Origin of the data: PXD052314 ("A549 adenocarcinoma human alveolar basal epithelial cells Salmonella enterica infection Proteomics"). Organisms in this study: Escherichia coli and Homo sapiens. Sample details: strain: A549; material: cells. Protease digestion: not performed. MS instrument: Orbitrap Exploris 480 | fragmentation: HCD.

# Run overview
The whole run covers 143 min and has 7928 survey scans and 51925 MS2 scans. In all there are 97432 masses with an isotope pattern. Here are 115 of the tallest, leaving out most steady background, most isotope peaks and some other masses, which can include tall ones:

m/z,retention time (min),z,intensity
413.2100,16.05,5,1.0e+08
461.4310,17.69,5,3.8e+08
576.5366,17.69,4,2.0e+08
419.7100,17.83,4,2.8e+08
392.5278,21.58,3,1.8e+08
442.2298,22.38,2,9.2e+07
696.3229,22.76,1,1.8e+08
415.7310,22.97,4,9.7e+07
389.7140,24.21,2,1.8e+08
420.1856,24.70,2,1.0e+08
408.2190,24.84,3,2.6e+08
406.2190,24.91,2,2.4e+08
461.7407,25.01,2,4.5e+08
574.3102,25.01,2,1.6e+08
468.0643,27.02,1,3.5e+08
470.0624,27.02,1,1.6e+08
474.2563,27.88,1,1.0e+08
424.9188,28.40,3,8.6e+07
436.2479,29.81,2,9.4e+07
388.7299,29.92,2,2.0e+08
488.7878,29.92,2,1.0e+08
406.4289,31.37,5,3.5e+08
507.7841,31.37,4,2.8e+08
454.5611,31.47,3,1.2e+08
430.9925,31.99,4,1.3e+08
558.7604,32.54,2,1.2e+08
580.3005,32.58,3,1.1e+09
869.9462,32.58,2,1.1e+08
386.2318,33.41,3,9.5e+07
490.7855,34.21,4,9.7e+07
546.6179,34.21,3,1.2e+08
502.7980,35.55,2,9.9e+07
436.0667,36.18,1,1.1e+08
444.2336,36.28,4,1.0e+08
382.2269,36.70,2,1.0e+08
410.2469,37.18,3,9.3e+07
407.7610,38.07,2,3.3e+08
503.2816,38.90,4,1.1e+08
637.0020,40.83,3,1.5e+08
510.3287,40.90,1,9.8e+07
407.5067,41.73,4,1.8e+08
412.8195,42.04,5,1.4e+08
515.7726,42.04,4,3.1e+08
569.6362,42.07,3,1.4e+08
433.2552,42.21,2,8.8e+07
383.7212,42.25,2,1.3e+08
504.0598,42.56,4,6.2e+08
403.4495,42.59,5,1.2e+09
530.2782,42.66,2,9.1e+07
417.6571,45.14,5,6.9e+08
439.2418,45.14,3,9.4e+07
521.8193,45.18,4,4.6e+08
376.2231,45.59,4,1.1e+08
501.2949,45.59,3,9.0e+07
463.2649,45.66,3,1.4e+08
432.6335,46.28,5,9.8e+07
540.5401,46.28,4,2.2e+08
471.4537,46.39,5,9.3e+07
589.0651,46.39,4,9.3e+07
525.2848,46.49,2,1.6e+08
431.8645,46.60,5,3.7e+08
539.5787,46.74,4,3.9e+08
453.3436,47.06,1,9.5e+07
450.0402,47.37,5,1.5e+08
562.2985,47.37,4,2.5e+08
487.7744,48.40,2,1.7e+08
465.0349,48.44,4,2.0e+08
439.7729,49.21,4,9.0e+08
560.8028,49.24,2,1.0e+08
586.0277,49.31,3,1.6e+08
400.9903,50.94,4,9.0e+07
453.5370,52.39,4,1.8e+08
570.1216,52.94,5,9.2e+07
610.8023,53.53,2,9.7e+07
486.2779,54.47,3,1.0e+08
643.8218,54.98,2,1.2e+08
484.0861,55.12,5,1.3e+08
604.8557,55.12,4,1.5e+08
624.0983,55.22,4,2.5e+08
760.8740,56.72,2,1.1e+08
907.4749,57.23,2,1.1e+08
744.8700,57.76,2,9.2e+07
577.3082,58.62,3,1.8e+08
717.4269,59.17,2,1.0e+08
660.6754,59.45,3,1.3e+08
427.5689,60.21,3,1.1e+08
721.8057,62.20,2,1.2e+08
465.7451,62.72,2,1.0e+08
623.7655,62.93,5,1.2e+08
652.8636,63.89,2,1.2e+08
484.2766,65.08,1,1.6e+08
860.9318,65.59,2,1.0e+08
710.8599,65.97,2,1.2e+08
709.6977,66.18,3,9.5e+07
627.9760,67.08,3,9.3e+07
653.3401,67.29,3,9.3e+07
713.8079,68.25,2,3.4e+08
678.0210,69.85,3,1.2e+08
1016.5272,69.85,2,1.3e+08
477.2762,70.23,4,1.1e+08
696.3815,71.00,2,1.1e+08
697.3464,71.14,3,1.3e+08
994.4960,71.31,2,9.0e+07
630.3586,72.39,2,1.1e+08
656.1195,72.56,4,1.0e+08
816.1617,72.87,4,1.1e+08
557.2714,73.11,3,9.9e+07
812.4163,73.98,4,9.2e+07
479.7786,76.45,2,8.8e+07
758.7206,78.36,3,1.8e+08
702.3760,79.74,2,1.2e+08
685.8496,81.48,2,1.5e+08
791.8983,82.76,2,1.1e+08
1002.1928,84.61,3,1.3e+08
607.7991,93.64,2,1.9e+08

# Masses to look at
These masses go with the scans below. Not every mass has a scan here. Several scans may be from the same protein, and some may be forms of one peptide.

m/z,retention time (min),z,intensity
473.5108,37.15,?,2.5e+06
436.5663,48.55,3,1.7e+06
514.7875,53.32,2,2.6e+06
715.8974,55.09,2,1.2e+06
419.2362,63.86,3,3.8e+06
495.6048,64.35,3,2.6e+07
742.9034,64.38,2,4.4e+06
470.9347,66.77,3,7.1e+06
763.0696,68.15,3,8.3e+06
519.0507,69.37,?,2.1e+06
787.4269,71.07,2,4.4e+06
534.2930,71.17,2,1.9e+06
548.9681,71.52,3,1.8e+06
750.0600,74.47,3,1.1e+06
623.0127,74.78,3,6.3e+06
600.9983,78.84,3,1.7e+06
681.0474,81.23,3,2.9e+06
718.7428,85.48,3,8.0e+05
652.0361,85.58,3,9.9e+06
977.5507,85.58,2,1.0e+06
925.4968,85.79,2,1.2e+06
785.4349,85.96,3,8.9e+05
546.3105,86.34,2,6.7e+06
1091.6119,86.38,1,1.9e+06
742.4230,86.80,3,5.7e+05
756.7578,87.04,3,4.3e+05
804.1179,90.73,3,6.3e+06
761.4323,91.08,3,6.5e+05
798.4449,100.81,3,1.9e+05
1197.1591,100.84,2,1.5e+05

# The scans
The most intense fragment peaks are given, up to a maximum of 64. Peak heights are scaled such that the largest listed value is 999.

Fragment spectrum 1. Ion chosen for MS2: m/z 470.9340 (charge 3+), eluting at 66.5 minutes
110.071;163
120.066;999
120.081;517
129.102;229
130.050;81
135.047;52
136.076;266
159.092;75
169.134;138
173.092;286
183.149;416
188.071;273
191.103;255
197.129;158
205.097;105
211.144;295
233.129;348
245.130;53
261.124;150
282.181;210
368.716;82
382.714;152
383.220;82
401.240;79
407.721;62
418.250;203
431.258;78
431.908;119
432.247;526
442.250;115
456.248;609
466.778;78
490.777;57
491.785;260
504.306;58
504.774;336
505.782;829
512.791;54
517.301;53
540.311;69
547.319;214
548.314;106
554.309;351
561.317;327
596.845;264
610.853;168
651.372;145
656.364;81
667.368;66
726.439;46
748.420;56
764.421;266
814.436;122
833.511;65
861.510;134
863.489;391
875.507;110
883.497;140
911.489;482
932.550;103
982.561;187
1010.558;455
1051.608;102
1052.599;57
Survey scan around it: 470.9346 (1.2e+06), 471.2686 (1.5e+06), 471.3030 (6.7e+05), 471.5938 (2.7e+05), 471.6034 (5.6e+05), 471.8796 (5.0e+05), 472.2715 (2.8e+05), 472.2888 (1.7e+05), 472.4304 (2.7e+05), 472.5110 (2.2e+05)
Peak assignments: 110.071 (immonium H), 120.066 (y1), 120.081 (immonium F), 136.076 (immonium Y), 169.134 (a2), 173.092 (y2-18), 183.149 (int(PL-28)), 191.103 (y2), 197.129 (b2), 211.144 (int(PL)), 233.129 (int(PY-28)), 245.130 (int(FP)), 261.124 (int(PY)), 282.181 (int(PLA)), 401.240 (y4), 432.247 (b7(2+)), 504.306 (int(PRIH)), 505.782 (b8(2+)), 517.301 (y9-18(2+)), 548.314 (y5), 554.309 (b9(2+)), 610.853 (b10(2+)), 651.372 (int(PRIHF)), 656.364 (y11(2+)), 764.421 (int(PYPRIH)), 863.489 (b7), 982.561 (a8), 1010.558 (b8), 1051.608 (y9)
Likeliest peptide: VPYPRIHFPLAT, 99%
Protein: Tubulin alpha-1B chain (TUBA1B, P68363) (or a close relative)

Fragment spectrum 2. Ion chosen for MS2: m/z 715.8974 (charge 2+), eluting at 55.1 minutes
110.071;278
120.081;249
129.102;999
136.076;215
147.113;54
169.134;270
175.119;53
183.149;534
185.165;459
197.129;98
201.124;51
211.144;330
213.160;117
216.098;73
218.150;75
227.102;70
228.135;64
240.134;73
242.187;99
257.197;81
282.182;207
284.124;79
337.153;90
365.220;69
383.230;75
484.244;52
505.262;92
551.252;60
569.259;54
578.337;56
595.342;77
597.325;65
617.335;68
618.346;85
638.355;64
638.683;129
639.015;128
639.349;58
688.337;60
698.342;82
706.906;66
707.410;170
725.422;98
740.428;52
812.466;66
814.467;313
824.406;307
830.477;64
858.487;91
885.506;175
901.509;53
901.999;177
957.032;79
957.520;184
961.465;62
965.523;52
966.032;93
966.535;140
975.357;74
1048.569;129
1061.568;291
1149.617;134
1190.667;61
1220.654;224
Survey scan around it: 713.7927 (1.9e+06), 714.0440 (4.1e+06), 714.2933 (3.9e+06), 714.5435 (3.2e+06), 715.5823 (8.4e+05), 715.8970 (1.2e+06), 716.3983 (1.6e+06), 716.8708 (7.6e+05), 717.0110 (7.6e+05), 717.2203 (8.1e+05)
Peak assignments: 136.076 (immonium Y), 183.149 (a2), 201.124 (y2-17), 211.144 (b2), 218.150 (y2), 282.182 (b3), 365.220 (b4-18), 383.230 (b4), 505.262 (y5), 597.325 (int(PVISAE)), 617.335 (b6), 618.346 (y6), 814.467 (y8), 885.506 (y9), 1048.569 (y10), 1149.617 (y11), 1220.654 (y12)
Likeliest peptide: PLATYAPVISAEKA, 99%
Protein: Tubulin alpha-1B chain (TUBA1B, P68363) (or a close relative)

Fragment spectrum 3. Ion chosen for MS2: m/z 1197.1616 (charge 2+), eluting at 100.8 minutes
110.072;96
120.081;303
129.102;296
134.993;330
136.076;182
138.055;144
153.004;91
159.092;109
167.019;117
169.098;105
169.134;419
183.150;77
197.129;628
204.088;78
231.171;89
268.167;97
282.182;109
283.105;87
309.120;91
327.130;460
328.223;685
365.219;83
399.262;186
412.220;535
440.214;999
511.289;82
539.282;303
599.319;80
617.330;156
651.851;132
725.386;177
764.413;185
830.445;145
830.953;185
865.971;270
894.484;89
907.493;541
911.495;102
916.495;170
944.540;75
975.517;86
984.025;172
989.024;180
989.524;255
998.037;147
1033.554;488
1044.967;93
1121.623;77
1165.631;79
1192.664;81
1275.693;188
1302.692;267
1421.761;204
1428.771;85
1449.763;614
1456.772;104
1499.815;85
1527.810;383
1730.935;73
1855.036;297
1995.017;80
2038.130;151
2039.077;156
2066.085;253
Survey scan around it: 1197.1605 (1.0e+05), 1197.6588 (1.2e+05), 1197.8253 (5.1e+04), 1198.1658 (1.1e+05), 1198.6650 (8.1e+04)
Peak assignments: 110.072 (immonium H), 120.081 (immonium F), 136.076 (immonium Y), 169.098 (int(AP)), 169.134 (int(VP-28)), 197.129 (int(VP)), 231.171 (y2), 268.167 (int(APV)), 282.182 (int(PLA)), 309.120 (b3-18), 327.130 (b3), 328.223 (y3), 399.262 (y4), 412.220 (a4), 440.214 (b4), 511.289 (a5), 539.282 (b5), 617.330 (int(PLATYA)), 651.851 (b11(2+)), 725.386 (b12(2+)), 830.445 (b14(2+)), 830.953 (b14(2+) isotope), 865.971 (b15(2+)), 907.493 (b16-18(2+)), 916.495 (b16(2+)), 944.540 (y9), 989.024 (b17-18(2+)), 989.524 (b17-17(2+)), 998.037 (b17(2+)), 1033.554 (b18(2+)), 1165.631 (b10), 1302.692 (b11), 1421.761 (a12), 1449.763 (b12), 1730.935 (b15), 1855.036 (y16), 2066.085 (b18)
Likeliest peptide: [Gln->pyro-Glu]-QTNLVPYPRIHFPLATYAPVI, 90%
Protein: Tubulin alpha-1B chain (TUBA1B, P68363) (or a close relative)

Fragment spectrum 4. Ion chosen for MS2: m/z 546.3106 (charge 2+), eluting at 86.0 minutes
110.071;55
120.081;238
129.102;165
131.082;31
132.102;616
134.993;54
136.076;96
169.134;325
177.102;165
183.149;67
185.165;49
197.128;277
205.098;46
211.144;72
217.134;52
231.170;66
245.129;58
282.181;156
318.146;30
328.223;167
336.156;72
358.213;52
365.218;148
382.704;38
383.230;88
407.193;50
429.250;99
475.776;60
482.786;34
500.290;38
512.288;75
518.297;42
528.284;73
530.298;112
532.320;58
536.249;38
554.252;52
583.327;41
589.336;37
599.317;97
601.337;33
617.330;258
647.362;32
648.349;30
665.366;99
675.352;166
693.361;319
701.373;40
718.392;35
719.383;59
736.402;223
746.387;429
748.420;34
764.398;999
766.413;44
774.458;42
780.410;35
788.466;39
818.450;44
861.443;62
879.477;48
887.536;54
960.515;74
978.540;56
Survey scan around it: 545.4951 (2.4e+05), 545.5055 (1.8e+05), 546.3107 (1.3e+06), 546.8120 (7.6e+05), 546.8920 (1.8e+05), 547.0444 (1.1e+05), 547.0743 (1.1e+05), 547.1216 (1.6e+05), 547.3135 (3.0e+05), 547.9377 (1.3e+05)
Against scan 3, the neutral mass is about 1301.70 Da lighter. The peaks in common include scan 3's y2 and y3. Moved by the same mass: scan 3's b18 to 764.398 (b7 here).
Peak assignments: 120.081 (immonium F), 132.102 (y1), 136.076 (immonium Y), 169.134 (int(PV-28)), 183.149 (int(PL-28)), 197.128 (int(PV)), 211.144 (int(PL)), 217.134 (a2), 231.170 (y2), 245.129 (b2), 282.181 (int(PLA)), 318.146 (int(ATY-18)), 328.223 (y3), 336.156 (int(ATY)), 358.213 (b3), 383.230 (int(PLAT)), 407.193 (int(ATYA)), 429.250 (b4), 512.288 (b5-18), 530.298 (b5), 617.330 (int(PLATYA)), 665.366 (a6), 675.352 (b6-18), 693.361 (b6), 736.402 (a7), 746.387 (b7-18), 764.398 (b7), 861.443 (b8), 960.515 (b9)
Likeliest peptide: FPLATYAPVI, 98%
Protein: Tubulin alpha-1B chain (TUBA1B, P68363) (or a close relative)

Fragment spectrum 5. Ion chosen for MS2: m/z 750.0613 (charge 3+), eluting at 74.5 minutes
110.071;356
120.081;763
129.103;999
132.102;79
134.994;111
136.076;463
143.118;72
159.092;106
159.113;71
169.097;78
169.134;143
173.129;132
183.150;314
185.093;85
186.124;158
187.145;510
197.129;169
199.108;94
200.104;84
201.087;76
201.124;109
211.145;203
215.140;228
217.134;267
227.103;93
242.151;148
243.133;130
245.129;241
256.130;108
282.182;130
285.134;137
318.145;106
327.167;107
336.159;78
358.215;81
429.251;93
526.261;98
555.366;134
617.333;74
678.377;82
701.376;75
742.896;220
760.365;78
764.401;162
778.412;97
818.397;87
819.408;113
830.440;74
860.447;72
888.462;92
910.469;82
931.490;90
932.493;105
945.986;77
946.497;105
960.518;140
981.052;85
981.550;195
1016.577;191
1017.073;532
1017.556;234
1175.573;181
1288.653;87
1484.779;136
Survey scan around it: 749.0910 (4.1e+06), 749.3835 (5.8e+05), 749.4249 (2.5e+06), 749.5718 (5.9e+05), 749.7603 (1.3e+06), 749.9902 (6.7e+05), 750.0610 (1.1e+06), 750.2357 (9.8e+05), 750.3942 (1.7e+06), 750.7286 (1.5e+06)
Against scan 4, the neutral mass is about 1156.56 Da heavier. Recurring here: that scan's b2, b3, b4, b7, b9 and y1. Shifted by that mass: scan 4's y3 to 1484.779 (y13 here).
Peak assignments: 110.071 (immonium H), 120.081 (immonium F), 132.102 (y1), 136.076 (immonium Y), 217.134 (a2), 242.151 (y2-18), 243.133 (y2-17), 245.129 (b2), 282.182 (int(PLA)), 336.159 (y5-18(2+)), 358.215 (b3), 429.251 (b4), 526.261 (y4), 617.333 (int(PLATYA)), 742.896 (y13(2+)), 760.365 (y6), 764.401 (b7), 778.412 (y14(2+)), 888.462 (y7), 910.469 (y16(2+)), 945.986 (y17(2+)), 960.518 (b9), 1175.573 (y10), 1288.653 (y11), 1484.779 (y13)
Likeliest peptide: FPLATYAPVISAEKAYHEQL, 99%
Protein: Tubulin alpha-1B chain (TUBA1B, P68363) (or a close relative)

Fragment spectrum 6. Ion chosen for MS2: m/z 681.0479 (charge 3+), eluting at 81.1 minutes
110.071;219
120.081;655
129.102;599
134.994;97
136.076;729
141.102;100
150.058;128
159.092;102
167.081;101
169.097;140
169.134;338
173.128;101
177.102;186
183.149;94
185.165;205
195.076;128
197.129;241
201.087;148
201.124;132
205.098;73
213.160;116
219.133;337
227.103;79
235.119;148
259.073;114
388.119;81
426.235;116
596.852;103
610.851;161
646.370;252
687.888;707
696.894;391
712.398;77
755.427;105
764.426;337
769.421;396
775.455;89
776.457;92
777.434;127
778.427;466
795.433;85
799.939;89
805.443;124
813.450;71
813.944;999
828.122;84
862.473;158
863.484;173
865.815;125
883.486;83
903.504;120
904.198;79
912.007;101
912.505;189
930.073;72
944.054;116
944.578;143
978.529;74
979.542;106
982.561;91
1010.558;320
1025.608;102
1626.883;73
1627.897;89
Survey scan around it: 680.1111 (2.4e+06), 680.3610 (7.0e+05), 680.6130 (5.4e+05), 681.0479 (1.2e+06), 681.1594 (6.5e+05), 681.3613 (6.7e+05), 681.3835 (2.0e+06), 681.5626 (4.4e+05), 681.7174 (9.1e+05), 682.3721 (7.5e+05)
Against scan 1, the neutral mass is about 630.34 Da heavier. The peaks in common include scan 1's b2, b7, b8 and b10(2+).
Peak assignments: 110.071 (immonium H), 120.081 (immonium F), 136.076 (immonium Y), 141.102 (int(AP-28)), 169.097 (int(AP)), 169.134 (a2), 185.165 (int(VI-28)), 197.129 (b2), 201.124 (y2-18), 213.160 (int(VI)), 219.133 (y2), 610.851 (b10(2+)), 646.370 (b11(2+)), 687.888 (b12-18(2+)), 696.894 (b12(2+)), 764.426 (int(PYPRIH)), 769.421 (b13-18(2+)), 778.427 (b13(2+)), 813.944 (b14(2+)), 862.473 (b15(2+)), 863.484 (b7), 912.007 (b16(2+)), 912.505 (b16(2+) isotope), 982.561 (a8), 1010.558 (b8), 1626.883 (b14), 1627.897 (b14 isotope)
Likeliest peptide: VPYPRIHFPLATYAPVIS, 99%
Protein: Tubulin alpha-1B chain (TUBA1B, P68363) (or a close relative)

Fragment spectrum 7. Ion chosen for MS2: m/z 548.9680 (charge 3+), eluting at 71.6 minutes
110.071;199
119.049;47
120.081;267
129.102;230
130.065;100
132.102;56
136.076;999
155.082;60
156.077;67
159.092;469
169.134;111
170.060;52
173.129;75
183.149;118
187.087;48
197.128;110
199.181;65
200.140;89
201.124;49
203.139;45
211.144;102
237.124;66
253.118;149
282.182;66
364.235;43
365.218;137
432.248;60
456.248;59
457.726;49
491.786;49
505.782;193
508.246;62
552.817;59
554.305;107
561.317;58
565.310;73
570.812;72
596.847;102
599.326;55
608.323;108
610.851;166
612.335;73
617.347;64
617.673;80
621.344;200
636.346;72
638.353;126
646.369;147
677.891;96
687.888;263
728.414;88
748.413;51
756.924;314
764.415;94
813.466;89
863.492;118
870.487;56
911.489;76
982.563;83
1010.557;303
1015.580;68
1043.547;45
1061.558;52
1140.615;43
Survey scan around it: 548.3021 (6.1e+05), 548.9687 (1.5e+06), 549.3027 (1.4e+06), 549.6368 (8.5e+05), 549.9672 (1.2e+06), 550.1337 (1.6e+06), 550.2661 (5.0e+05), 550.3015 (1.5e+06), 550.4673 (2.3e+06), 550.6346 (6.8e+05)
Relative to scan 1, this peptide measures about 234.10 Da heavier. Shared peaks include scan 1's b2, b7, b7(2+), b8, b8(2+), b9(2+) and b10(2+).
Peak assignments: 110.071 (immonium H), 120.081 (immonium F), 136.076 (immonium Y), 169.134 (a2), 183.149 (int(PL-28)), 197.128 (b2), 211.144 (int(PL)), 253.118 (y2), 282.182 (int(PLA)), 432.248 (b7(2+)), 505.782 (b8(2+)), 554.305 (b9(2+)), 610.851 (b10(2+)), 646.369 (b11(2+)), 687.888 (b12-18(2+)), 764.415 (y13-18(2+)), 863.492 (b7), 982.563 (a8), 1010.557 (b8)
Likeliest peptide: VPYPRIHFPLATYA, 99%
Protein: Tubulin alpha-1B chain (TUBA1B, P68363) (or a close relative)

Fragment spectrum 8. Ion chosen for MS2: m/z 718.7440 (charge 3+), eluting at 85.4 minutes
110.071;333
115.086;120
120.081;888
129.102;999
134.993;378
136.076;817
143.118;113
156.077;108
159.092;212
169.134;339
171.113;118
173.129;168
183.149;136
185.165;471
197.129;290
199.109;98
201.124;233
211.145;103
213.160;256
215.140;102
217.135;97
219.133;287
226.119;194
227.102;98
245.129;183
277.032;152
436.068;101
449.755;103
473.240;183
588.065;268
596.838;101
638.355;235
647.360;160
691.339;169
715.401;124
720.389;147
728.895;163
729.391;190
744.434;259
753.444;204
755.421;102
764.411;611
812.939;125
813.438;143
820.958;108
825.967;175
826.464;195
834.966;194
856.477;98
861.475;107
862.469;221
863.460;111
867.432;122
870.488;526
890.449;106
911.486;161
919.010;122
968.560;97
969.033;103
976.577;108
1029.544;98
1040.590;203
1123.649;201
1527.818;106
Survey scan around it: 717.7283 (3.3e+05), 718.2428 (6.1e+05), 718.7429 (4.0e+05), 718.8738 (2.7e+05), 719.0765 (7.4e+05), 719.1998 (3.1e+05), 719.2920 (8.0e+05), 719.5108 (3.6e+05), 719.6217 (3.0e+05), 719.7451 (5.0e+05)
Compared with scan 6, the neutral mass is about 113.09 Da heavier. Recurring here: that scan's y2. Shifted by that mass, divided by the ion's charge: scan 6's b7 to 976.577 (b8 here), b8 to 1123.649 (b9 here), b12(2+) to 753.444 (b13(2+) here), b13(2+) to 834.966 (b14(2+) here), b14(2+) to 870.488 (b15(2+) here).
Peak assignments: 110.071 (immonium H), 120.081 (immonium F), 136.076 (immonium Y), 185.165 (a2), 201.124 (y2-18), 213.160 (b2), 219.133 (y2), 744.434 (b13-18(2+)), 753.444 (b13(2+)), 825.967 (b14-18(2+)), 826.464 (b14-17(2+)), 834.966 (b14(2+)), 861.475 (b15-18(2+)), 870.488 (b15(2+)), 919.010 (b16(2+)), 968.560 (b17(2+)), 976.577 (b8), 1123.649 (b9)
Likeliest peptide: LVPYPRIHFPLATYAPVIS, 90%
Protein: Tubulin alpha-1B chain (TUBA1B, P68363) (or a close relative)

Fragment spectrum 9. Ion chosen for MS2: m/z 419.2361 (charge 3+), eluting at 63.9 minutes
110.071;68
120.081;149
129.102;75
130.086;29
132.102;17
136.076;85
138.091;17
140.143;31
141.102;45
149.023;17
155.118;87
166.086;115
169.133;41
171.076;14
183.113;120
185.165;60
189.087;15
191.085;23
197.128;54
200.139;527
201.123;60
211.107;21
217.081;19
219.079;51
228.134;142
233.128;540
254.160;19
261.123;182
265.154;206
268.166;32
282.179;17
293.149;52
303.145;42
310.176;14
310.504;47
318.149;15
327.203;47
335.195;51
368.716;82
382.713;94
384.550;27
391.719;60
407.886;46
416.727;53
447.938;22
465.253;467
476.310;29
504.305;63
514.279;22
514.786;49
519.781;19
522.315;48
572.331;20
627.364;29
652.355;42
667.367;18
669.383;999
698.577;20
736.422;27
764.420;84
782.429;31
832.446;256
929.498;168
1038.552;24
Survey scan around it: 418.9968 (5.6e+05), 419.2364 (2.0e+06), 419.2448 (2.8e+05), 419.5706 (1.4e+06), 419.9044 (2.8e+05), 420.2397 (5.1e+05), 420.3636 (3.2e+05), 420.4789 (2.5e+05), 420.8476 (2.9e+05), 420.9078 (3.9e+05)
Peak assignments: 110.071 (immonium H), 120.081 (immonium F), 136.076 (immonium Y), 166.086 (y1), 169.133 (int(VP-28)), 197.128 (int(VP)), 200.139 (a2), 211.107 (b2-17), 228.134 (b2), 233.128 (int(PY-28)), 254.160 (int(PR)), 261.123 (int(PY)), 303.145 (y2), 310.176 (b3-17), 310.504 (y7(3+)), 327.203 (b3), 335.195 (y5(2+)), 416.727 (y6(2+)), 465.253 (y7(2+)), 504.305 (int(PRIH)), 514.279 (int(PYPR)), 514.786 (y8(2+)), 572.331 (y4), 627.364 (int(PYPRI)), 652.355 (y5-17), 669.383 (y5), 764.420 (int(PYPRIH)), 832.446 (y6), 929.498 (y7)
Likeliest peptide: NLVPYPRIHF, 99%
Protein: Tubulin alpha-1B chain (TUBA1B, P68363) (or a close relative)

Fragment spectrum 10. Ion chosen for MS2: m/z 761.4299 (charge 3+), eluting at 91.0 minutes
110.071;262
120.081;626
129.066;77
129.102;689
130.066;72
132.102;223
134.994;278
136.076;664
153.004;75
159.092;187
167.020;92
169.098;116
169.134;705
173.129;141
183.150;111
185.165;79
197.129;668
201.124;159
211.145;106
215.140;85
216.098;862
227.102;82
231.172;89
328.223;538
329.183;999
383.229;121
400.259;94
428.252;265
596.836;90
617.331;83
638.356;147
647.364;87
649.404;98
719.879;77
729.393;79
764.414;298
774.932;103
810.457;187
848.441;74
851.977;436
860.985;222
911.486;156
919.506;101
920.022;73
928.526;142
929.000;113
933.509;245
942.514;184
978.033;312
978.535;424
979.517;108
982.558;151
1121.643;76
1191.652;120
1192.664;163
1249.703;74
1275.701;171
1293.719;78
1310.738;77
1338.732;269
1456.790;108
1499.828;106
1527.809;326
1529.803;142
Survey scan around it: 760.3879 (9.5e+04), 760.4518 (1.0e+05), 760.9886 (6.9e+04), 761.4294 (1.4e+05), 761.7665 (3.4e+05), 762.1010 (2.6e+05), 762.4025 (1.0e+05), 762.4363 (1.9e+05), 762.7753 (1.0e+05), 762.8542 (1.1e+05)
Compared with scan 4, the neutral mass is about 1190.66 Da heavier. Recurring here: scan 4's y1, y2 and y3.
Peak assignments: 110.071 (immonium H), 120.081 (immonium F), 132.102 (y1), 136.076 (immonium Y), 169.098 (int(AP)), 169.134 (int(VP-28)), 183.150 (int(PL-28)), 197.129 (int(VP)), 211.145 (int(PL)), 216.098 (b2), 231.172 (y2), 328.223 (y3), 329.183 (b3), 383.229 (int(PLAT)), 400.259 (a4), 428.252 (b4), 617.331 (int(PLATYA)), 774.932 (b13(2+)), 810.457 (b14(2+)), 851.977 (b15-18(2+)), 860.985 (b15(2+)), 919.506 (y16-17(2+)), 933.509 (b16-18(2+)), 942.514 (b16(2+)), 978.033 (b17(2+)), 978.535 (b17(2+) isotope), 1310.738 (a11), 1338.732 (b11)
Likeliest peptide: TNLVPYPRIHFPLATYAPVI, 99%
Protein: Tubulin alpha-1B chain (TUBA1B, P68363) (or a close relative)

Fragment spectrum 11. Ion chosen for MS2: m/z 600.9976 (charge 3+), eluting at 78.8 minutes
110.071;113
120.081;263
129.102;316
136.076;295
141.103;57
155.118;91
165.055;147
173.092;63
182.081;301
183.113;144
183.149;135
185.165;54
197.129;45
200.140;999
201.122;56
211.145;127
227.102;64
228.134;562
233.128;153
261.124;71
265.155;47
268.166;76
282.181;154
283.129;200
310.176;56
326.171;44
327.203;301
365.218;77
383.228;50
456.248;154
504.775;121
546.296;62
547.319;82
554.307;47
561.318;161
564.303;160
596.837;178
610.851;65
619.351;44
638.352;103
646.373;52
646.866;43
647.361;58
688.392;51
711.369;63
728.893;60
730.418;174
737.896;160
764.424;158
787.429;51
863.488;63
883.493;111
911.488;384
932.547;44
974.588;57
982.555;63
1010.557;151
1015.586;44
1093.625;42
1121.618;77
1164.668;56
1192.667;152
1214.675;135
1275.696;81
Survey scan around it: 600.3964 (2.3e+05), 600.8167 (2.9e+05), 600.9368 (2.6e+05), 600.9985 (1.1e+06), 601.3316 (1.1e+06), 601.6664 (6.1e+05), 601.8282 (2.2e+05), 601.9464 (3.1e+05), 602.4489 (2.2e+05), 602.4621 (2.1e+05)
Against scan 9, the neutral mass is about 545.28 Da heavier. The peaks in common include scan 9's b2 and b3. Shifted by that mass, divided by the ion's charge: that scan's y1 to 711.369 (y6 here), y5 to 1214.675 (y10 here), y7(2+) to 737.896 (y12(2+) here), y8(2+) to 787.429 (y13(2+) here).
Peak assignments: 110.071 (immonium H), 120.081 (immonium F), 136.076 (immonium Y), 173.092 (int(AT)), 182.081 (y1), 183.149 (int(PL-28)), 197.129 (int(VP)), 200.140 (a2), 211.145 (int(PL)), 228.134 (b2), 233.128 (int(PY-28)), 261.124 (int(PY)), 282.181 (int(PLA)), 283.129 (y2), 310.176 (b3-17), 327.203 (b3), 383.228 (int(PLAT)), 546.296 (y5-18), 564.303 (y5), 619.351 (b10(2+)), 711.369 (y6), 728.893 (y12-18(2+)), 737.896 (y12(2+)), 764.424 (int(PYPRIH)), 787.429 (y13(2+)), 1214.675 (y10)
Likeliest peptide: NLVPYPRIHFPLATY, 99%
Protein: Tubulin alpha-1B chain (TUBA1B, P68363) (or a close relative)

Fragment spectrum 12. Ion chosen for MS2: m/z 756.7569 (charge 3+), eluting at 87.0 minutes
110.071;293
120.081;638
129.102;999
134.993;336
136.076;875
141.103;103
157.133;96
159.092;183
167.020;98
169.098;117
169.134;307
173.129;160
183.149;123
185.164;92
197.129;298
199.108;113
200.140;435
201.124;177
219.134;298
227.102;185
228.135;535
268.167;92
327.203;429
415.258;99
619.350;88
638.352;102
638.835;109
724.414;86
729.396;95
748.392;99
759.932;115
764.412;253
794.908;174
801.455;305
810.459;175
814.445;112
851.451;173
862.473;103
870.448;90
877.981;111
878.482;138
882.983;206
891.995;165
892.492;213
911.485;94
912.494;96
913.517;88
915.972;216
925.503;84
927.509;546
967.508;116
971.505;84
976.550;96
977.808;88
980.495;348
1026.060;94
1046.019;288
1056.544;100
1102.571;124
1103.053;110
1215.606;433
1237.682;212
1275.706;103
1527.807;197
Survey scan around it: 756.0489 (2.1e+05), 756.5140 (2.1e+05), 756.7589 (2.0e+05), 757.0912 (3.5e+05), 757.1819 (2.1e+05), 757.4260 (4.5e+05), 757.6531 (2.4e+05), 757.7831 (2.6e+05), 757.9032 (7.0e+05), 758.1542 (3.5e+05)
Relative to scan 8, the neutral mass is about 114.04 Da heavier. Recurring here: scan 8's y2. Shifted by that mass, divided by the ion's charge: scan 8's b2 to 327.203 (b3 here), b9 to 1237.682 (b10 here), b13(2+) to 810.459 (b14(2+) here), b14(2+) to 891.995 (b15(2+) here), b15(2+) to 927.509 (b16(2+) here).
Peak assignments: 110.071 (immonium H), 120.081 (immonium F), 136.076 (immonium Y), 141.103 (int(AP-28)), 169.098 (int(AP)), 169.134 (int(VP-28)), 197.129 (int(VP)), 200.140 (a2), 201.124 (y2-18), 219.134 (y2), 228.135 (b2), 268.167 (int(APV)), 327.203 (b3), 415.258 (y4), 619.350 (b10(2+)), 724.414 (b12(2+)), 759.932 (b13(2+)), 801.455 (b14-18(2+)), 810.459 (b14(2+)), 882.983 (b15-18(2+)), 891.995 (b15(2+)), 892.492 (b15(2+) isotope), 927.509 (b16(2+)), 967.508 (b17-17(2+)), 1237.682 (b10)
Likeliest peptide: NLVPYPRIHFPLATYAPVIS, 90%
Protein: Tubulin alpha-1B chain (TUBA1B, P68363) (or a close relative)

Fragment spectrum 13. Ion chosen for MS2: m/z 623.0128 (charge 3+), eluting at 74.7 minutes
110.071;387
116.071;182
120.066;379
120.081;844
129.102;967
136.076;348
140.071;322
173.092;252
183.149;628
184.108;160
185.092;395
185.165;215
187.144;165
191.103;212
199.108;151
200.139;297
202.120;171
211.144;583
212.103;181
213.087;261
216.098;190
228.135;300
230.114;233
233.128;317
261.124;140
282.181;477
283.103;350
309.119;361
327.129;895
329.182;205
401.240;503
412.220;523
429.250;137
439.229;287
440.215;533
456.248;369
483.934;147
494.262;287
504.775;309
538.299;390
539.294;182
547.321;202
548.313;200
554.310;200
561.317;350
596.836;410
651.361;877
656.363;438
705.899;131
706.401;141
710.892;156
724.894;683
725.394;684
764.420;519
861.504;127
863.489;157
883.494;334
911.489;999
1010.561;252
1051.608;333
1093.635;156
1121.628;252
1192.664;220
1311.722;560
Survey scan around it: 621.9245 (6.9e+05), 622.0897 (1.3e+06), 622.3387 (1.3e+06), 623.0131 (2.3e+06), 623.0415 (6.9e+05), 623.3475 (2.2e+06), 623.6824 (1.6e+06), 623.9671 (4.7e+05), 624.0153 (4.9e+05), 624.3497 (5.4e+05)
Relative to scan 1, this peptide measures about 456.24 Da heavier. The peaks in common include that scan's y1, y2, y4, y5, y9 and y11(2+).
Peak assignments: 110.071 (immonium H), 120.066 (y1), 120.081 (immonium F), 136.076 (immonium Y), 173.092 (y2-18), 183.149 (int(PL-28)), 191.103 (y2), 200.139 (int(NL-28)), 202.120 (a2), 211.144 (int(PL)), 212.103 (b2-18), 213.087 (b2-17), 216.098 (int(TN)), 228.135 (int(NL)), 230.114 (b2), 233.128 (int(PY-28)), 261.124 (int(PY)), 282.181 (int(PLA)), 327.129 (b3-17), 329.182 (int(TNL)), 401.240 (y4), 429.250 (int(FPLA)), 439.229 (b4-18), 440.215 (b4-17), 538.299 (b5-18), 548.313 (y5), 651.361 (b11-18(2+)), 656.363 (y11(2+)), 705.899 (y12(2+)), 706.401 (y12(2+) isotope), 724.894 (b12-18(2+)), 725.394 (b12-18(2+) isotope), 764.420 (int(PYPRIH)), 1051.608 (y9), 1311.722 (y11)
Likeliest peptide: QTNLVPYPRIHFPLAT, 99%
Protein: Tubulin alpha-1B chain (TUBA1B, P68363) (or a close relative)

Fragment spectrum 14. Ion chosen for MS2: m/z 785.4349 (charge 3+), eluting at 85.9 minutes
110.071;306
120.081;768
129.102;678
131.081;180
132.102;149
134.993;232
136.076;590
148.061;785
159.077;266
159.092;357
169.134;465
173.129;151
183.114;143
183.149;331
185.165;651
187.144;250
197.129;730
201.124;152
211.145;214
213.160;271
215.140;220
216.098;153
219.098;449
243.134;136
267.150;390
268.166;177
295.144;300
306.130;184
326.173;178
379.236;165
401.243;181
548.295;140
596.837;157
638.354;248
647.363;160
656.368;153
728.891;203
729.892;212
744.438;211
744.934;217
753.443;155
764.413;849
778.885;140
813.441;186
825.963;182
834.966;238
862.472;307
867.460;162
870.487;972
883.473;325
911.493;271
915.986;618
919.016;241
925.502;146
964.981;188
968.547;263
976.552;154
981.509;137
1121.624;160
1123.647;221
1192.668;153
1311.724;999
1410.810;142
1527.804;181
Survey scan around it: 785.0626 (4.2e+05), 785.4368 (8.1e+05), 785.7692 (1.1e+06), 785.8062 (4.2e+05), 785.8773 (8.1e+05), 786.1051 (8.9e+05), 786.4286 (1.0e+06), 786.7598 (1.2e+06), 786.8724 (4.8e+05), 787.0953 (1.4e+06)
Compared with scan 8, this peptide measures about 200.07 Da heavier. Recurring here: scan 8's b2, b9, b13(2+), b14(2+), b15(2+), b16(2+) and b17(2+).
Peak assignments: 110.071 (immonium H), 120.081 (immonium F), 136.076 (immonium Y), 148.061 (y1), 185.165 (a2), 213.160 (b2), 219.098 (y2), 268.166 (int(APV)), 306.130 (y3), 753.443 (b13(2+)), 825.963 (b14-18(2+)), 834.966 (b14(2+)), 870.487 (b15(2+)), 919.016 (b16(2+)), 968.547 (b17(2+)), 1123.647 (b9)
Likeliest peptide: LVPYPRIHFPLATYAPVISAE, 99%
Protein: Tubulin alpha-1B chain (TUBA1B, P68363) (or a close relative)

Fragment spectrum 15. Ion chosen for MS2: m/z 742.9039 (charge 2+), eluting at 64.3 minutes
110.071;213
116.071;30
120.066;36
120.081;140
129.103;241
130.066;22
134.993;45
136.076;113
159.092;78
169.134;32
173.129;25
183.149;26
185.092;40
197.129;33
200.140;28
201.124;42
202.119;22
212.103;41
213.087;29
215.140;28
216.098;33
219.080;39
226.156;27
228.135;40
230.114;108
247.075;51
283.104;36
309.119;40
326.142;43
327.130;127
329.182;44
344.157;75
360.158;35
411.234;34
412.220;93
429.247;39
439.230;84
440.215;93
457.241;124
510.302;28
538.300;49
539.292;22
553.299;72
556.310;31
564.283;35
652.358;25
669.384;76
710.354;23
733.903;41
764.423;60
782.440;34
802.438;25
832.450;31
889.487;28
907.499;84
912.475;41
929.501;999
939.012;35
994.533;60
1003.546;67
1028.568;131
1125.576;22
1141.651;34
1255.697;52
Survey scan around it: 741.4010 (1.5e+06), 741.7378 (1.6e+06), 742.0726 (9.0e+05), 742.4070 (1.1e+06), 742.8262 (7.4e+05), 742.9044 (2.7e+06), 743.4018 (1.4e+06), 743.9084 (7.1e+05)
Against scan 9, this peptide measures about 229.11 Da heavier. Recurring here: scan 9's y5, y6 and y7. Shifted by that mass: that scan's b2 to 457.241 (b4 here), b3 to 556.310 (b5 here).
Peak assignments: 110.071 (immonium H), 120.081 (immonium F), 136.076 (immonium Y), 169.134 (int(VP-28)), 197.129 (int(VP)), 200.140 (int(NL-28)), 202.119 (a2), 212.103 (b2-18), 213.087 (b2-17), 216.098 (int(TN)), 228.135 (int(NL)), 230.114 (b2), 327.130 (b3-17), 329.182 (int(TNL)), 344.157 (b3), 429.247 (a4), 439.230 (b4-18), 440.215 (b4-17), 457.241 (b4), 538.300 (b5-18), 556.310 (b5), 652.358 (y5-17), 669.384 (y5), 733.903 (precursor-18(2+)), 764.423 (int(PYPRIH)), 832.450 (y6), 912.475 (y7-17), 929.501 (y7), 1028.568 (y8), 1141.651 (y9), 1255.697 (y10)
Likeliest peptide: QTNLVPYPRIHF, 99%
Protein: Tubulin alpha-1B chain (TUBA1B, P68363) (or a close relative)

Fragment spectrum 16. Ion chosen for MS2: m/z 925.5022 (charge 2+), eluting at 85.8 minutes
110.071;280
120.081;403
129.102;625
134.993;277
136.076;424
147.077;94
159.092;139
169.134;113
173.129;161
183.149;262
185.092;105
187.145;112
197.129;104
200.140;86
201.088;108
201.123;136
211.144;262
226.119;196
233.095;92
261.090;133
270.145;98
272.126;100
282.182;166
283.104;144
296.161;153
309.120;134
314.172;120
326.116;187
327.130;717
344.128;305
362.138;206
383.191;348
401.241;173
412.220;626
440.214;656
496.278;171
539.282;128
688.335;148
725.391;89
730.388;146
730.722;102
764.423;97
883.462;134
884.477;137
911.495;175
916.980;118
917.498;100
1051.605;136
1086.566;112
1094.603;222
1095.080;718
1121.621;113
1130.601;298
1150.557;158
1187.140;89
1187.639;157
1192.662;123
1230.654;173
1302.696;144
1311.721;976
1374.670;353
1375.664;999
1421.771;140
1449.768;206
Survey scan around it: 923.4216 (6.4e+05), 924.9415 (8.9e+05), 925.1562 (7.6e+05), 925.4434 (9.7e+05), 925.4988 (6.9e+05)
Against scan 13, this peptide measures about 17.03 Da lighter. Recurring here: scan 13's y4, y9 and y11.
Peak assignments: 110.071 (immonium H), 120.081 (immonium F), 136.076 (immonium Y), 185.092 (a2), 282.182 (int(PLA)), 309.120 (b3-18), 327.130 (b3), 401.241 (y4), 412.220 (a4), 440.214 (b4), 539.282 (b5), 725.391 (b12(2+)), 764.423 (int(PYPRIH)), 916.980 (precursor-17(2+)), 1051.605 (y9), 1302.696 (b11), 1311.721 (y11), 1421.771 (a12), 1449.768 (b12)
Likeliest peptide: [Gln->pyro-Glu]-QTNLVPYPRIHFPLAT, 90%
Protein: Tubulin alpha-1B chain (TUBA1B, P68363) (or a close relative)

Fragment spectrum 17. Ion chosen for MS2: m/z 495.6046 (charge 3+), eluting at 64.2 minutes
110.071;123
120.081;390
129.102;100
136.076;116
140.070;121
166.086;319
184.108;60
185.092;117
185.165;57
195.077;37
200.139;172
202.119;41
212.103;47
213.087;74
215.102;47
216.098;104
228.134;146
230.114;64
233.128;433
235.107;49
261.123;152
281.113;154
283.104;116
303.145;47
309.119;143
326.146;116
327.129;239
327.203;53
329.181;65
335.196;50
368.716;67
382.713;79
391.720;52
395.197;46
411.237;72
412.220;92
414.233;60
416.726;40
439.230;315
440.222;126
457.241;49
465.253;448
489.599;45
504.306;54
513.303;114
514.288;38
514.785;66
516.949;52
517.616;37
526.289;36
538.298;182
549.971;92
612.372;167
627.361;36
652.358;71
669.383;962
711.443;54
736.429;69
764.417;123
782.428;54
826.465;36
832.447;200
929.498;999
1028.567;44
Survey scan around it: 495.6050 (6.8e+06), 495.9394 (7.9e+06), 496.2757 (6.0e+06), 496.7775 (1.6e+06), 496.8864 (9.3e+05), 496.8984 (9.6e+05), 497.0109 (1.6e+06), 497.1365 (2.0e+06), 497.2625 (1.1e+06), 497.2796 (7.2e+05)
Same neutral mass as scan 15, at another charge and at about the same time. The peaks in common include scan 15's b2, b4, y5, y6, y7 and y8.
Peak assignments: 110.071 (immonium H), 120.081 (immonium F), 136.076 (immonium Y), 166.086 (y1), 200.139 (int(NL-28)), 202.119 (a2), 212.103 (b2-18), 213.087 (b2-17), 216.098 (int(TN)), 228.134 (int(NL)), 230.114 (b2), 233.128 (int(PY-28)), 261.123 (int(PY)), 303.145 (y2), 326.146 (b3-18), 327.129 (b3-17), 327.203 (int(NLV)), 329.181 (int(TNL)), 335.196 (y5(2+)), 416.726 (y6(2+)), 439.230 (b4-18), 457.241 (b4), 465.253 (y7(2+)), 489.599 (precursor-18(3+)), 504.306 (int(PRIH)), 514.785 (y8(2+)), 526.289 (b9-18(2+)), 538.298 (b5-18), 627.361 (int(PYPRI)), 652.358 (y5-17), 669.383 (y5), 764.417 (int(PYPRIH)), 832.447 (y6), 929.498 (y7), 1028.567 (y8)
Likeliest peptide: QTNLVPYPRIHF, 99%
Protein: Tubulin alpha-1B chain (TUBA1B, P68363) (or a close relative)

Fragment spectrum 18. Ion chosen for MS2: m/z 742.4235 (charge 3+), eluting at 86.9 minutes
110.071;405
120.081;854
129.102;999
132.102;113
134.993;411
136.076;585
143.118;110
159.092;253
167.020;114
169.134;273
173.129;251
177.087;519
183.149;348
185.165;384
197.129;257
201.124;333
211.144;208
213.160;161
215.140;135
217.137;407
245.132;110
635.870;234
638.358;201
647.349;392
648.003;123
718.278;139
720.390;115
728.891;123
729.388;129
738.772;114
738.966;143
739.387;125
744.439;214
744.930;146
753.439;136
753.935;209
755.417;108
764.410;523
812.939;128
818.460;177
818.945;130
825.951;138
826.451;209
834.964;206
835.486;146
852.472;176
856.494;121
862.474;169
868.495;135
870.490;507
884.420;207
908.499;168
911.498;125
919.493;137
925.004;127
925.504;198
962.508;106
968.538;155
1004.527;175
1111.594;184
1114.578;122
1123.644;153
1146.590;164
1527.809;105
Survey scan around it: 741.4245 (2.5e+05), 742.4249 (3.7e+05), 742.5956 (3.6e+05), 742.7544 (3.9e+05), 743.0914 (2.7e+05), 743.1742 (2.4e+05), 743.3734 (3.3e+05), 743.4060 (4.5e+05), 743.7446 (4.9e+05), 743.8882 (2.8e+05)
Compared with scan 8, the neutral mass is about 71.04 Da heavier. The peaks in common include that scan's b2, b9, b13(2+), b14(2+), b15(2+) and b17(2+).
Peak assignments: 110.071 (immonium H), 120.081 (immonium F), 136.076 (immonium Y), 177.087 (y2), 185.165 (a2), 213.160 (b2), 720.390 (y7), 744.439 (b13-18(2+)), 744.930 (b13-17(2+)), 753.439 (b13(2+)), 753.935 (b13(2+) isotope), 825.951 (b14-18(2+)), 826.451 (b14-17(2+)), 834.964 (b14(2+)), 868.495 (y16-17(2+)), 870.490 (b15(2+)), 968.538 (b17(2+)), 1123.644 (b9)
Likeliest peptide: LVPYPRIHFPLATYAPVISA, 90%
Protein: Tubulin alpha-1B chain (TUBA1B, P68363) (or a close relative)

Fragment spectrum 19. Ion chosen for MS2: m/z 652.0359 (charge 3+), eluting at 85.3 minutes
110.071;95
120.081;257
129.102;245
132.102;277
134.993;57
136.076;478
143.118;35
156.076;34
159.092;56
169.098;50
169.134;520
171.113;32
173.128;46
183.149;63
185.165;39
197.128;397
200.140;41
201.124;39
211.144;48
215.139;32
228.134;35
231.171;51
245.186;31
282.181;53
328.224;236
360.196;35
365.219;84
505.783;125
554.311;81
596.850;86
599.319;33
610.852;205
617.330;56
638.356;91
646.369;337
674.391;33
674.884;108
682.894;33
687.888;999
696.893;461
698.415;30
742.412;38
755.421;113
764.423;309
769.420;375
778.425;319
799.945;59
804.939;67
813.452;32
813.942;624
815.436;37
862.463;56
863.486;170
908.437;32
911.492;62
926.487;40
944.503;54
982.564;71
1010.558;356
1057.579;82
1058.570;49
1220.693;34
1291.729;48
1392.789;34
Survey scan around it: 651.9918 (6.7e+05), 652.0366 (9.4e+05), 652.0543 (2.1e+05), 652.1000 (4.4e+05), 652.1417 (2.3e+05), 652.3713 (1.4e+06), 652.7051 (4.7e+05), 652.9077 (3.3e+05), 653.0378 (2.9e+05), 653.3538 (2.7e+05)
Relative to scan 6, the neutral mass is about 87.04 Da lighter. Shared peaks include that scan's b7, b8, b10(2+), b11(2+), b12(2+), b13(2+), b14(2+) and b15(2+). Shifted by that mass: scan 6's y2 to 132.102 (y1 here).
Peak assignments: 110.071 (immonium H), 120.081 (immonium F), 132.102 (y1), 136.076 (immonium Y), 169.098 (int(AP)), 169.134 (a2), 183.149 (int(PL-28)), 197.128 (b2), 211.144 (int(PL)), 231.171 (y2), 282.181 (int(PLA)), 328.224 (y3), 360.196 (b3), 505.783 (b8(2+)), 554.311 (b9(2+)), 610.852 (b10(2+)), 617.330 (int(PLATYA)), 646.369 (b11(2+)), 687.888 (b12-18(2+)), 696.893 (b12(2+)), 764.423 (int(PYPRIH)), 769.420 (b13-18(2+)), 778.425 (b13(2+)), 804.939 (b14-18(2+)), 813.942 (b14(2+)), 862.463 (b15(2+)), 863.486 (b7), 982.564 (a8), 1010.558 (b8), 1220.693 (b10), 1291.729 (b11), 1392.789 (b12)
Likeliest peptide: VPYPRIHFPLATYAPVI, 99%
Protein: Tubulin alpha-1B chain (TUBA1B, P68363) (or a close relative)

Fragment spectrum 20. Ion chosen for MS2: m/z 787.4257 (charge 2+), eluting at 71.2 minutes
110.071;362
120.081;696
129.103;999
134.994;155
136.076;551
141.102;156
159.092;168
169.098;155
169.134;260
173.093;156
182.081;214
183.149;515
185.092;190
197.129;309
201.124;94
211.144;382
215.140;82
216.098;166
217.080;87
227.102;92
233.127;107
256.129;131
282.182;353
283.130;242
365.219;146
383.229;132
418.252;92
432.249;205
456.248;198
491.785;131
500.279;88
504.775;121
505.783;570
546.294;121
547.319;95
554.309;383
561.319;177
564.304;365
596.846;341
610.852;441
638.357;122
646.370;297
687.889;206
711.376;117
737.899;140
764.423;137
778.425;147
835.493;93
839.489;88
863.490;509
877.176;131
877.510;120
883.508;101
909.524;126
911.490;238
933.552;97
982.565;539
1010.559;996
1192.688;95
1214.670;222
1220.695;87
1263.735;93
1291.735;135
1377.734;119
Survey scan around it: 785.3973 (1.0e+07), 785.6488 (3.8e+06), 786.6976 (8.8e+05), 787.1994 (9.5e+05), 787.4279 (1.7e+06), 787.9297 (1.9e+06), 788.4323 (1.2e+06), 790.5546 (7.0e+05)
Against scan 7, the neutral mass is about 71.05 Da lighter. Shared peaks include that scan's b2, b7, b7(2+), b8, b8(2+), b9(2+), b10(2+) and b11(2+).
Peak assignments: 110.071 (immonium H), 120.081 (immonium F), 136.076 (immonium Y), 169.134 (a2), 173.093 (int(AT)), 182.081 (y1), 183.149 (int(PL-28)), 197.129 (b2), 211.144 (int(PL)), 282.182 (int(PLA)), 283.130 (y2), 383.229 (int(PLAT)), 432.249 (b7(2+)), 505.783 (b8(2+)), 546.294 (y5-18), 554.309 (b9(2+)), 564.304 (y5), 610.852 (b10(2+)), 646.370 (b11(2+)), 687.889 (b12-18(2+)), 711.376 (y6), 737.899 (y12(2+)), 764.423 (int(PYPRIH)), 778.425 (precursor-18(2+)), 835.493 (a7), 863.490 (b7), 982.565 (a8), 1010.559 (b8), 1214.670 (y10), 1220.695 (b10), 1263.735 (a11), 1291.735 (b11), 1377.734 (y11)
Likeliest peptide: VPYPRIHFPLATY, 90%
Protein: Tubulin alpha-1B chain (TUBA1B, P68363) (or a close relative)

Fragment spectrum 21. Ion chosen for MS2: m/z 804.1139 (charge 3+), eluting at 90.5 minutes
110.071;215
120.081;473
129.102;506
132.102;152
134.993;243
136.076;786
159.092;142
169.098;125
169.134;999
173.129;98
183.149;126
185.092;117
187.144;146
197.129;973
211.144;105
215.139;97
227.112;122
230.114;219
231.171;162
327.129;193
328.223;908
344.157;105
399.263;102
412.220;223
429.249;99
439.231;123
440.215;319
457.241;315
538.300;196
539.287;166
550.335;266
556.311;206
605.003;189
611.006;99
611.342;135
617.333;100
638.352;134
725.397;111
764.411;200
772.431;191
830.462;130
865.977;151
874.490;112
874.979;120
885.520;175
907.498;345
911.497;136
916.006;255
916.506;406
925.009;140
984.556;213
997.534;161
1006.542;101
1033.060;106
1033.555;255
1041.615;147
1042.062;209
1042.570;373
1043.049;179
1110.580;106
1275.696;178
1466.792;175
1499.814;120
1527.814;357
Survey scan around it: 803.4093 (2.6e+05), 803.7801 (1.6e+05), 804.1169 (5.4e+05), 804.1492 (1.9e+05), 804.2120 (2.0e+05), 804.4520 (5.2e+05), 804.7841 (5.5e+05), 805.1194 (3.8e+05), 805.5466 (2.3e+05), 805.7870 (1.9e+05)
Against scan 3, the neutral mass is about 17.01 Da heavier. The peaks in common include scan 3's y2, y3 and y4. Shifted by that mass, divided by the ion's charge: scan 3's b12 to 1466.792, b15(2+) to 874.490, b16(2+) to 925.009, b17(2+) to 1006.542, b18(2+) to 1042.062.
Peak assignments: 110.071 (immonium H), 120.081 (immonium F), 132.102 (y1), 136.076 (immonium Y), 169.098 (int(AP)), 169.134 (int(VP-28)), 183.149 (int(PL-28)), 197.129 (int(VP)), 211.144 (int(PL)), 230.114 (b2), 231.171 (y2), 327.129 (b3-17), 328.223 (y3), 344.157 (b3), 399.263 (y4), 429.249 (a4), 439.231 (b4-18), 440.215 (b4-17), 457.241 (b4), 538.300 (b5-18), 539.287 (b5-17), 556.311 (b5), 617.333 (int(PLATYA)), 830.462 (b14-17(2+)), 865.977 (b15-17(2+)), 874.490 (b15(2+)), 916.006 (b16-18(2+)), 916.506 (b16-18(2+) isotope), 925.009 (b16(2+)), 997.534 (b17-18(2+)), 1006.542 (b17(2+)), 1033.060 (b18-18(2+)), 1033.555 (b18-17(2+)), 1042.062 (b18(2+)), 1042.570 (b18(2+) isotope), 1466.792 (b12)
Likeliest peptide: QTNLVPYPRIHFPLATYAPVI, 99%
Protein: Tubulin alpha-1B chain (TUBA1B, P68363) (or a close relative)

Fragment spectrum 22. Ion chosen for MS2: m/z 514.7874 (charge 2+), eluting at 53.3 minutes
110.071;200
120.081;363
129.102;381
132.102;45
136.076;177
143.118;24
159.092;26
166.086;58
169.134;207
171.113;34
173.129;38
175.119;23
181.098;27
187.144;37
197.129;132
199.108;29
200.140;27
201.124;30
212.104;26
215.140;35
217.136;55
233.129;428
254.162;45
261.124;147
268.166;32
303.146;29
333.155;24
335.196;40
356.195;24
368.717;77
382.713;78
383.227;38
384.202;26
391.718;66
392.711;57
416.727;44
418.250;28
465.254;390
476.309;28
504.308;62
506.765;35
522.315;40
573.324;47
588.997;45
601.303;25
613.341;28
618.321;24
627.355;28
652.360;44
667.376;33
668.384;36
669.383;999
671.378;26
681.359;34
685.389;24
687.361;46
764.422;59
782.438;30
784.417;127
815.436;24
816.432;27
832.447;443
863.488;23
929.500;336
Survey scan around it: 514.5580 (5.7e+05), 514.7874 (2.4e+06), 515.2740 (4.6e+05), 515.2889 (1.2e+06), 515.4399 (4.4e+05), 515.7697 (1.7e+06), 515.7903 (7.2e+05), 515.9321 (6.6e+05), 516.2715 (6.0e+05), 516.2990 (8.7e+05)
Relative to scan 9, this peptide measures about 227.13 Da lighter. The peaks in common include that scan's y1, y2, y5, y5(2+), y6, y6(2+), y7 and y7(2+).
Peak assignments: 110.071 (immonium H), 120.081 (immonium F), 136.076 (immonium Y), 166.086 (y1), 169.134 (a2), 197.129 (b2), 233.129 (int(PY-28)), 254.162 (int(PR)), 261.124 (int(PY)), 303.146 (y2), 335.196 (y5(2+)), 416.727 (y6(2+)), 465.254 (y7(2+)), 504.308 (int(PRIH)), 613.341 (b5), 652.360 (y5-17), 669.383 (y5), 764.422 (int(PYPRIH)), 832.447 (y6), 863.488 (b7), 929.500 (y7)
Likeliest peptide: VPYPRIHF, 99%
Protein: Tubulin alpha-1B chain (TUBA1B, P68363) (or a close relative)

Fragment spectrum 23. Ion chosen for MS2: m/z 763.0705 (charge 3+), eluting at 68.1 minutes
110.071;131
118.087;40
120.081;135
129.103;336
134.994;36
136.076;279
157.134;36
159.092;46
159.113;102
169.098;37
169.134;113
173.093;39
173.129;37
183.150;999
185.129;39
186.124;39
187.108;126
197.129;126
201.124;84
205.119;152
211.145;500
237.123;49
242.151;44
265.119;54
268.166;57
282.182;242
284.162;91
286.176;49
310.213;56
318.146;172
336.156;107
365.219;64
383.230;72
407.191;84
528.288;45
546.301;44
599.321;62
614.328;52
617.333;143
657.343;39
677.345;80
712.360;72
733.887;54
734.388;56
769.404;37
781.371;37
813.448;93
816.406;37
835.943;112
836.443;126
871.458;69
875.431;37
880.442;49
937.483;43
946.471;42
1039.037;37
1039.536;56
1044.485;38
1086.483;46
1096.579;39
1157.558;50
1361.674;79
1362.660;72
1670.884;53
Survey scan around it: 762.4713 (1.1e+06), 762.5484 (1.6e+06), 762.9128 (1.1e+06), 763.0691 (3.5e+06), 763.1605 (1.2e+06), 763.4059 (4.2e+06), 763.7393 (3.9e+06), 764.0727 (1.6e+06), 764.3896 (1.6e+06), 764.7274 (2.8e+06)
Against scan 2, this peptide measures about 856.41 Da heavier. The peaks in common include that scan's b2, b3, b4 and b6. Shifted by that mass: scan 2's y5 to 1361.674 (y12 here), y8 to 1670.884 (y15 here).
Peak assignments: 110.071 (immonium H), 118.087 (y1), 136.076 (immonium Y), 157.134 (int(LA-28)), 169.098 (int(AP)), 169.134 (int(PV-28)), 173.093 (int(AT)), 173.129 (int(IS-28)), 183.150 (a2), 185.129 (int(LA)), 187.108 (y2-18), 197.129 (int(PV)), 201.124 (int(IS)), 205.119 (y2), 211.145 (b2), 237.123 (int(TY-28)), 242.151 (int(QL)), 265.119 (int(TY)), 268.166 (int(APV)), 282.182 (b3), 286.176 (int(LAT)), 310.213 (int(PVI)), 318.146 (int(ATY-18)), 336.156 (int(ATY)), 365.219 (b4-18), 383.230 (b4), 407.191 (int(ATYA)), 528.288 (b5-18), 546.301 (b5), 599.321 (b6-18), 617.333 (b6), 712.360 (y6), 813.448 (b8), 835.943 (y15(2+)), 836.443 (y15(2+) isotope), 871.458 (y16(2+)), 875.431 (y7), 946.471 (y8), 1039.037 (y19(2+)), 1039.536 (y19(2+) isotope), 1361.674 (y12), 1670.884 (y15)
Likeliest peptide: PLATYAPVISAEKAYHEQLSV, 99%
Protein: Tubulin alpha-1B chain (TUBA1B, P68363) (or a close relative)

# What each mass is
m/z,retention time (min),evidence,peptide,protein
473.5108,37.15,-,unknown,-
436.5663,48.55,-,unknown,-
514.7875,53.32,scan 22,VPYPRIHF,TUBA1B (or a close relative)
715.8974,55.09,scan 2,PLATYAPVISAEKA,TUBA1B (or a close relative)
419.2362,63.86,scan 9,NLVPYPRIHF,TUBA1B (or a close relative)
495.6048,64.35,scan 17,QTNLVPYPRIHF,TUBA1B (or a close relative)
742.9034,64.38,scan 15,QTNLVPYPRIHF,TUBA1B (or a close relative)
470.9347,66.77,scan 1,VPYPRIHFPLAT,TUBA1B (or a close relative)
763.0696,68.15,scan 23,PLATYAPVISAEKAYHEQLSV,TUBA1B (or a close relative)
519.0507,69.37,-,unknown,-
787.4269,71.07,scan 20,VPYPRIHFPLATY,TUBA1B (or a close relative)
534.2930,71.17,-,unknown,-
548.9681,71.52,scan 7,VPYPRIHFPLATYA,TUBA1B (or a close relative)
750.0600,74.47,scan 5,FPLATYAPVISAEKAYHEQL,TUBA1B (or a close relative)
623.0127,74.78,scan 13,QTNLVPYPRIHFPLAT,TUBA1B (or a close relative)
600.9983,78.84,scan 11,NLVPYPRIHFPLATY,TUBA1B (or a close relative)
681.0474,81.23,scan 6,VPYPRIHFPLATYAPVIS,TUBA1B (or a close relative)
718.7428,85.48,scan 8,LVPYPRIHFPLATYAPVIS,TUBA1B (or a close relative)
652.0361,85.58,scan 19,VPYPRIHFPLATYAPVI,TUBA1B (or a close relative)
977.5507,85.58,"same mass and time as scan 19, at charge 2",VPYPRIHFPLATYAPVI,TUBA1B (or a close relative)
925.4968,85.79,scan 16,[Gln->pyro-Glu]-QTNLVPYPRIHFPLAT,TUBA1B (or a close relative)
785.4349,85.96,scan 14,LVPYPRIHFPLATYAPVISAE,TUBA1B (or a close relative)
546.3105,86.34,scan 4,FPLATYAPVI,TUBA1B (or a close relative)
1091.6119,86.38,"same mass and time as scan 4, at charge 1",FPLATYAPVI,TUBA1B (or a close relative)
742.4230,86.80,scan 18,LVPYPRIHFPLATYAPVISA,TUBA1B (or a close relative)
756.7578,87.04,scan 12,NLVPYPRIHFPLATYAPVIS,TUBA1B (or a close relative)
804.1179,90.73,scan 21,QTNLVPYPRIHFPLATYAPVI,TUBA1B (or a close relative)
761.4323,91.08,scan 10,TNLVPYPRIHFPLATYAPVI,TUBA1B (or a close relative)
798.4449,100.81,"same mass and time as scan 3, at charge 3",[Gln->pyro-Glu]-QTNLVPYPRIHFPLATYAPVI,TUBA1B (or a close relative)
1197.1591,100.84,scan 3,[Gln->pyro-Glu]-QTNLVPYPRIHFPLATYAPVI,TUBA1B (or a close relative)

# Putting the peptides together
- Scans 1, 2, 3, 4, 5, 6, 7, 8, 9, 10, 11, 12, 13, 14, 15, 16, 17, 18, 19, 20, 21, 22 and 23: 20 peptides of Tubulin alpha-1B chain (TUBA1B, P68363). These scans cover residues 256-288 of its 451 residues. Each could also come from a close relative.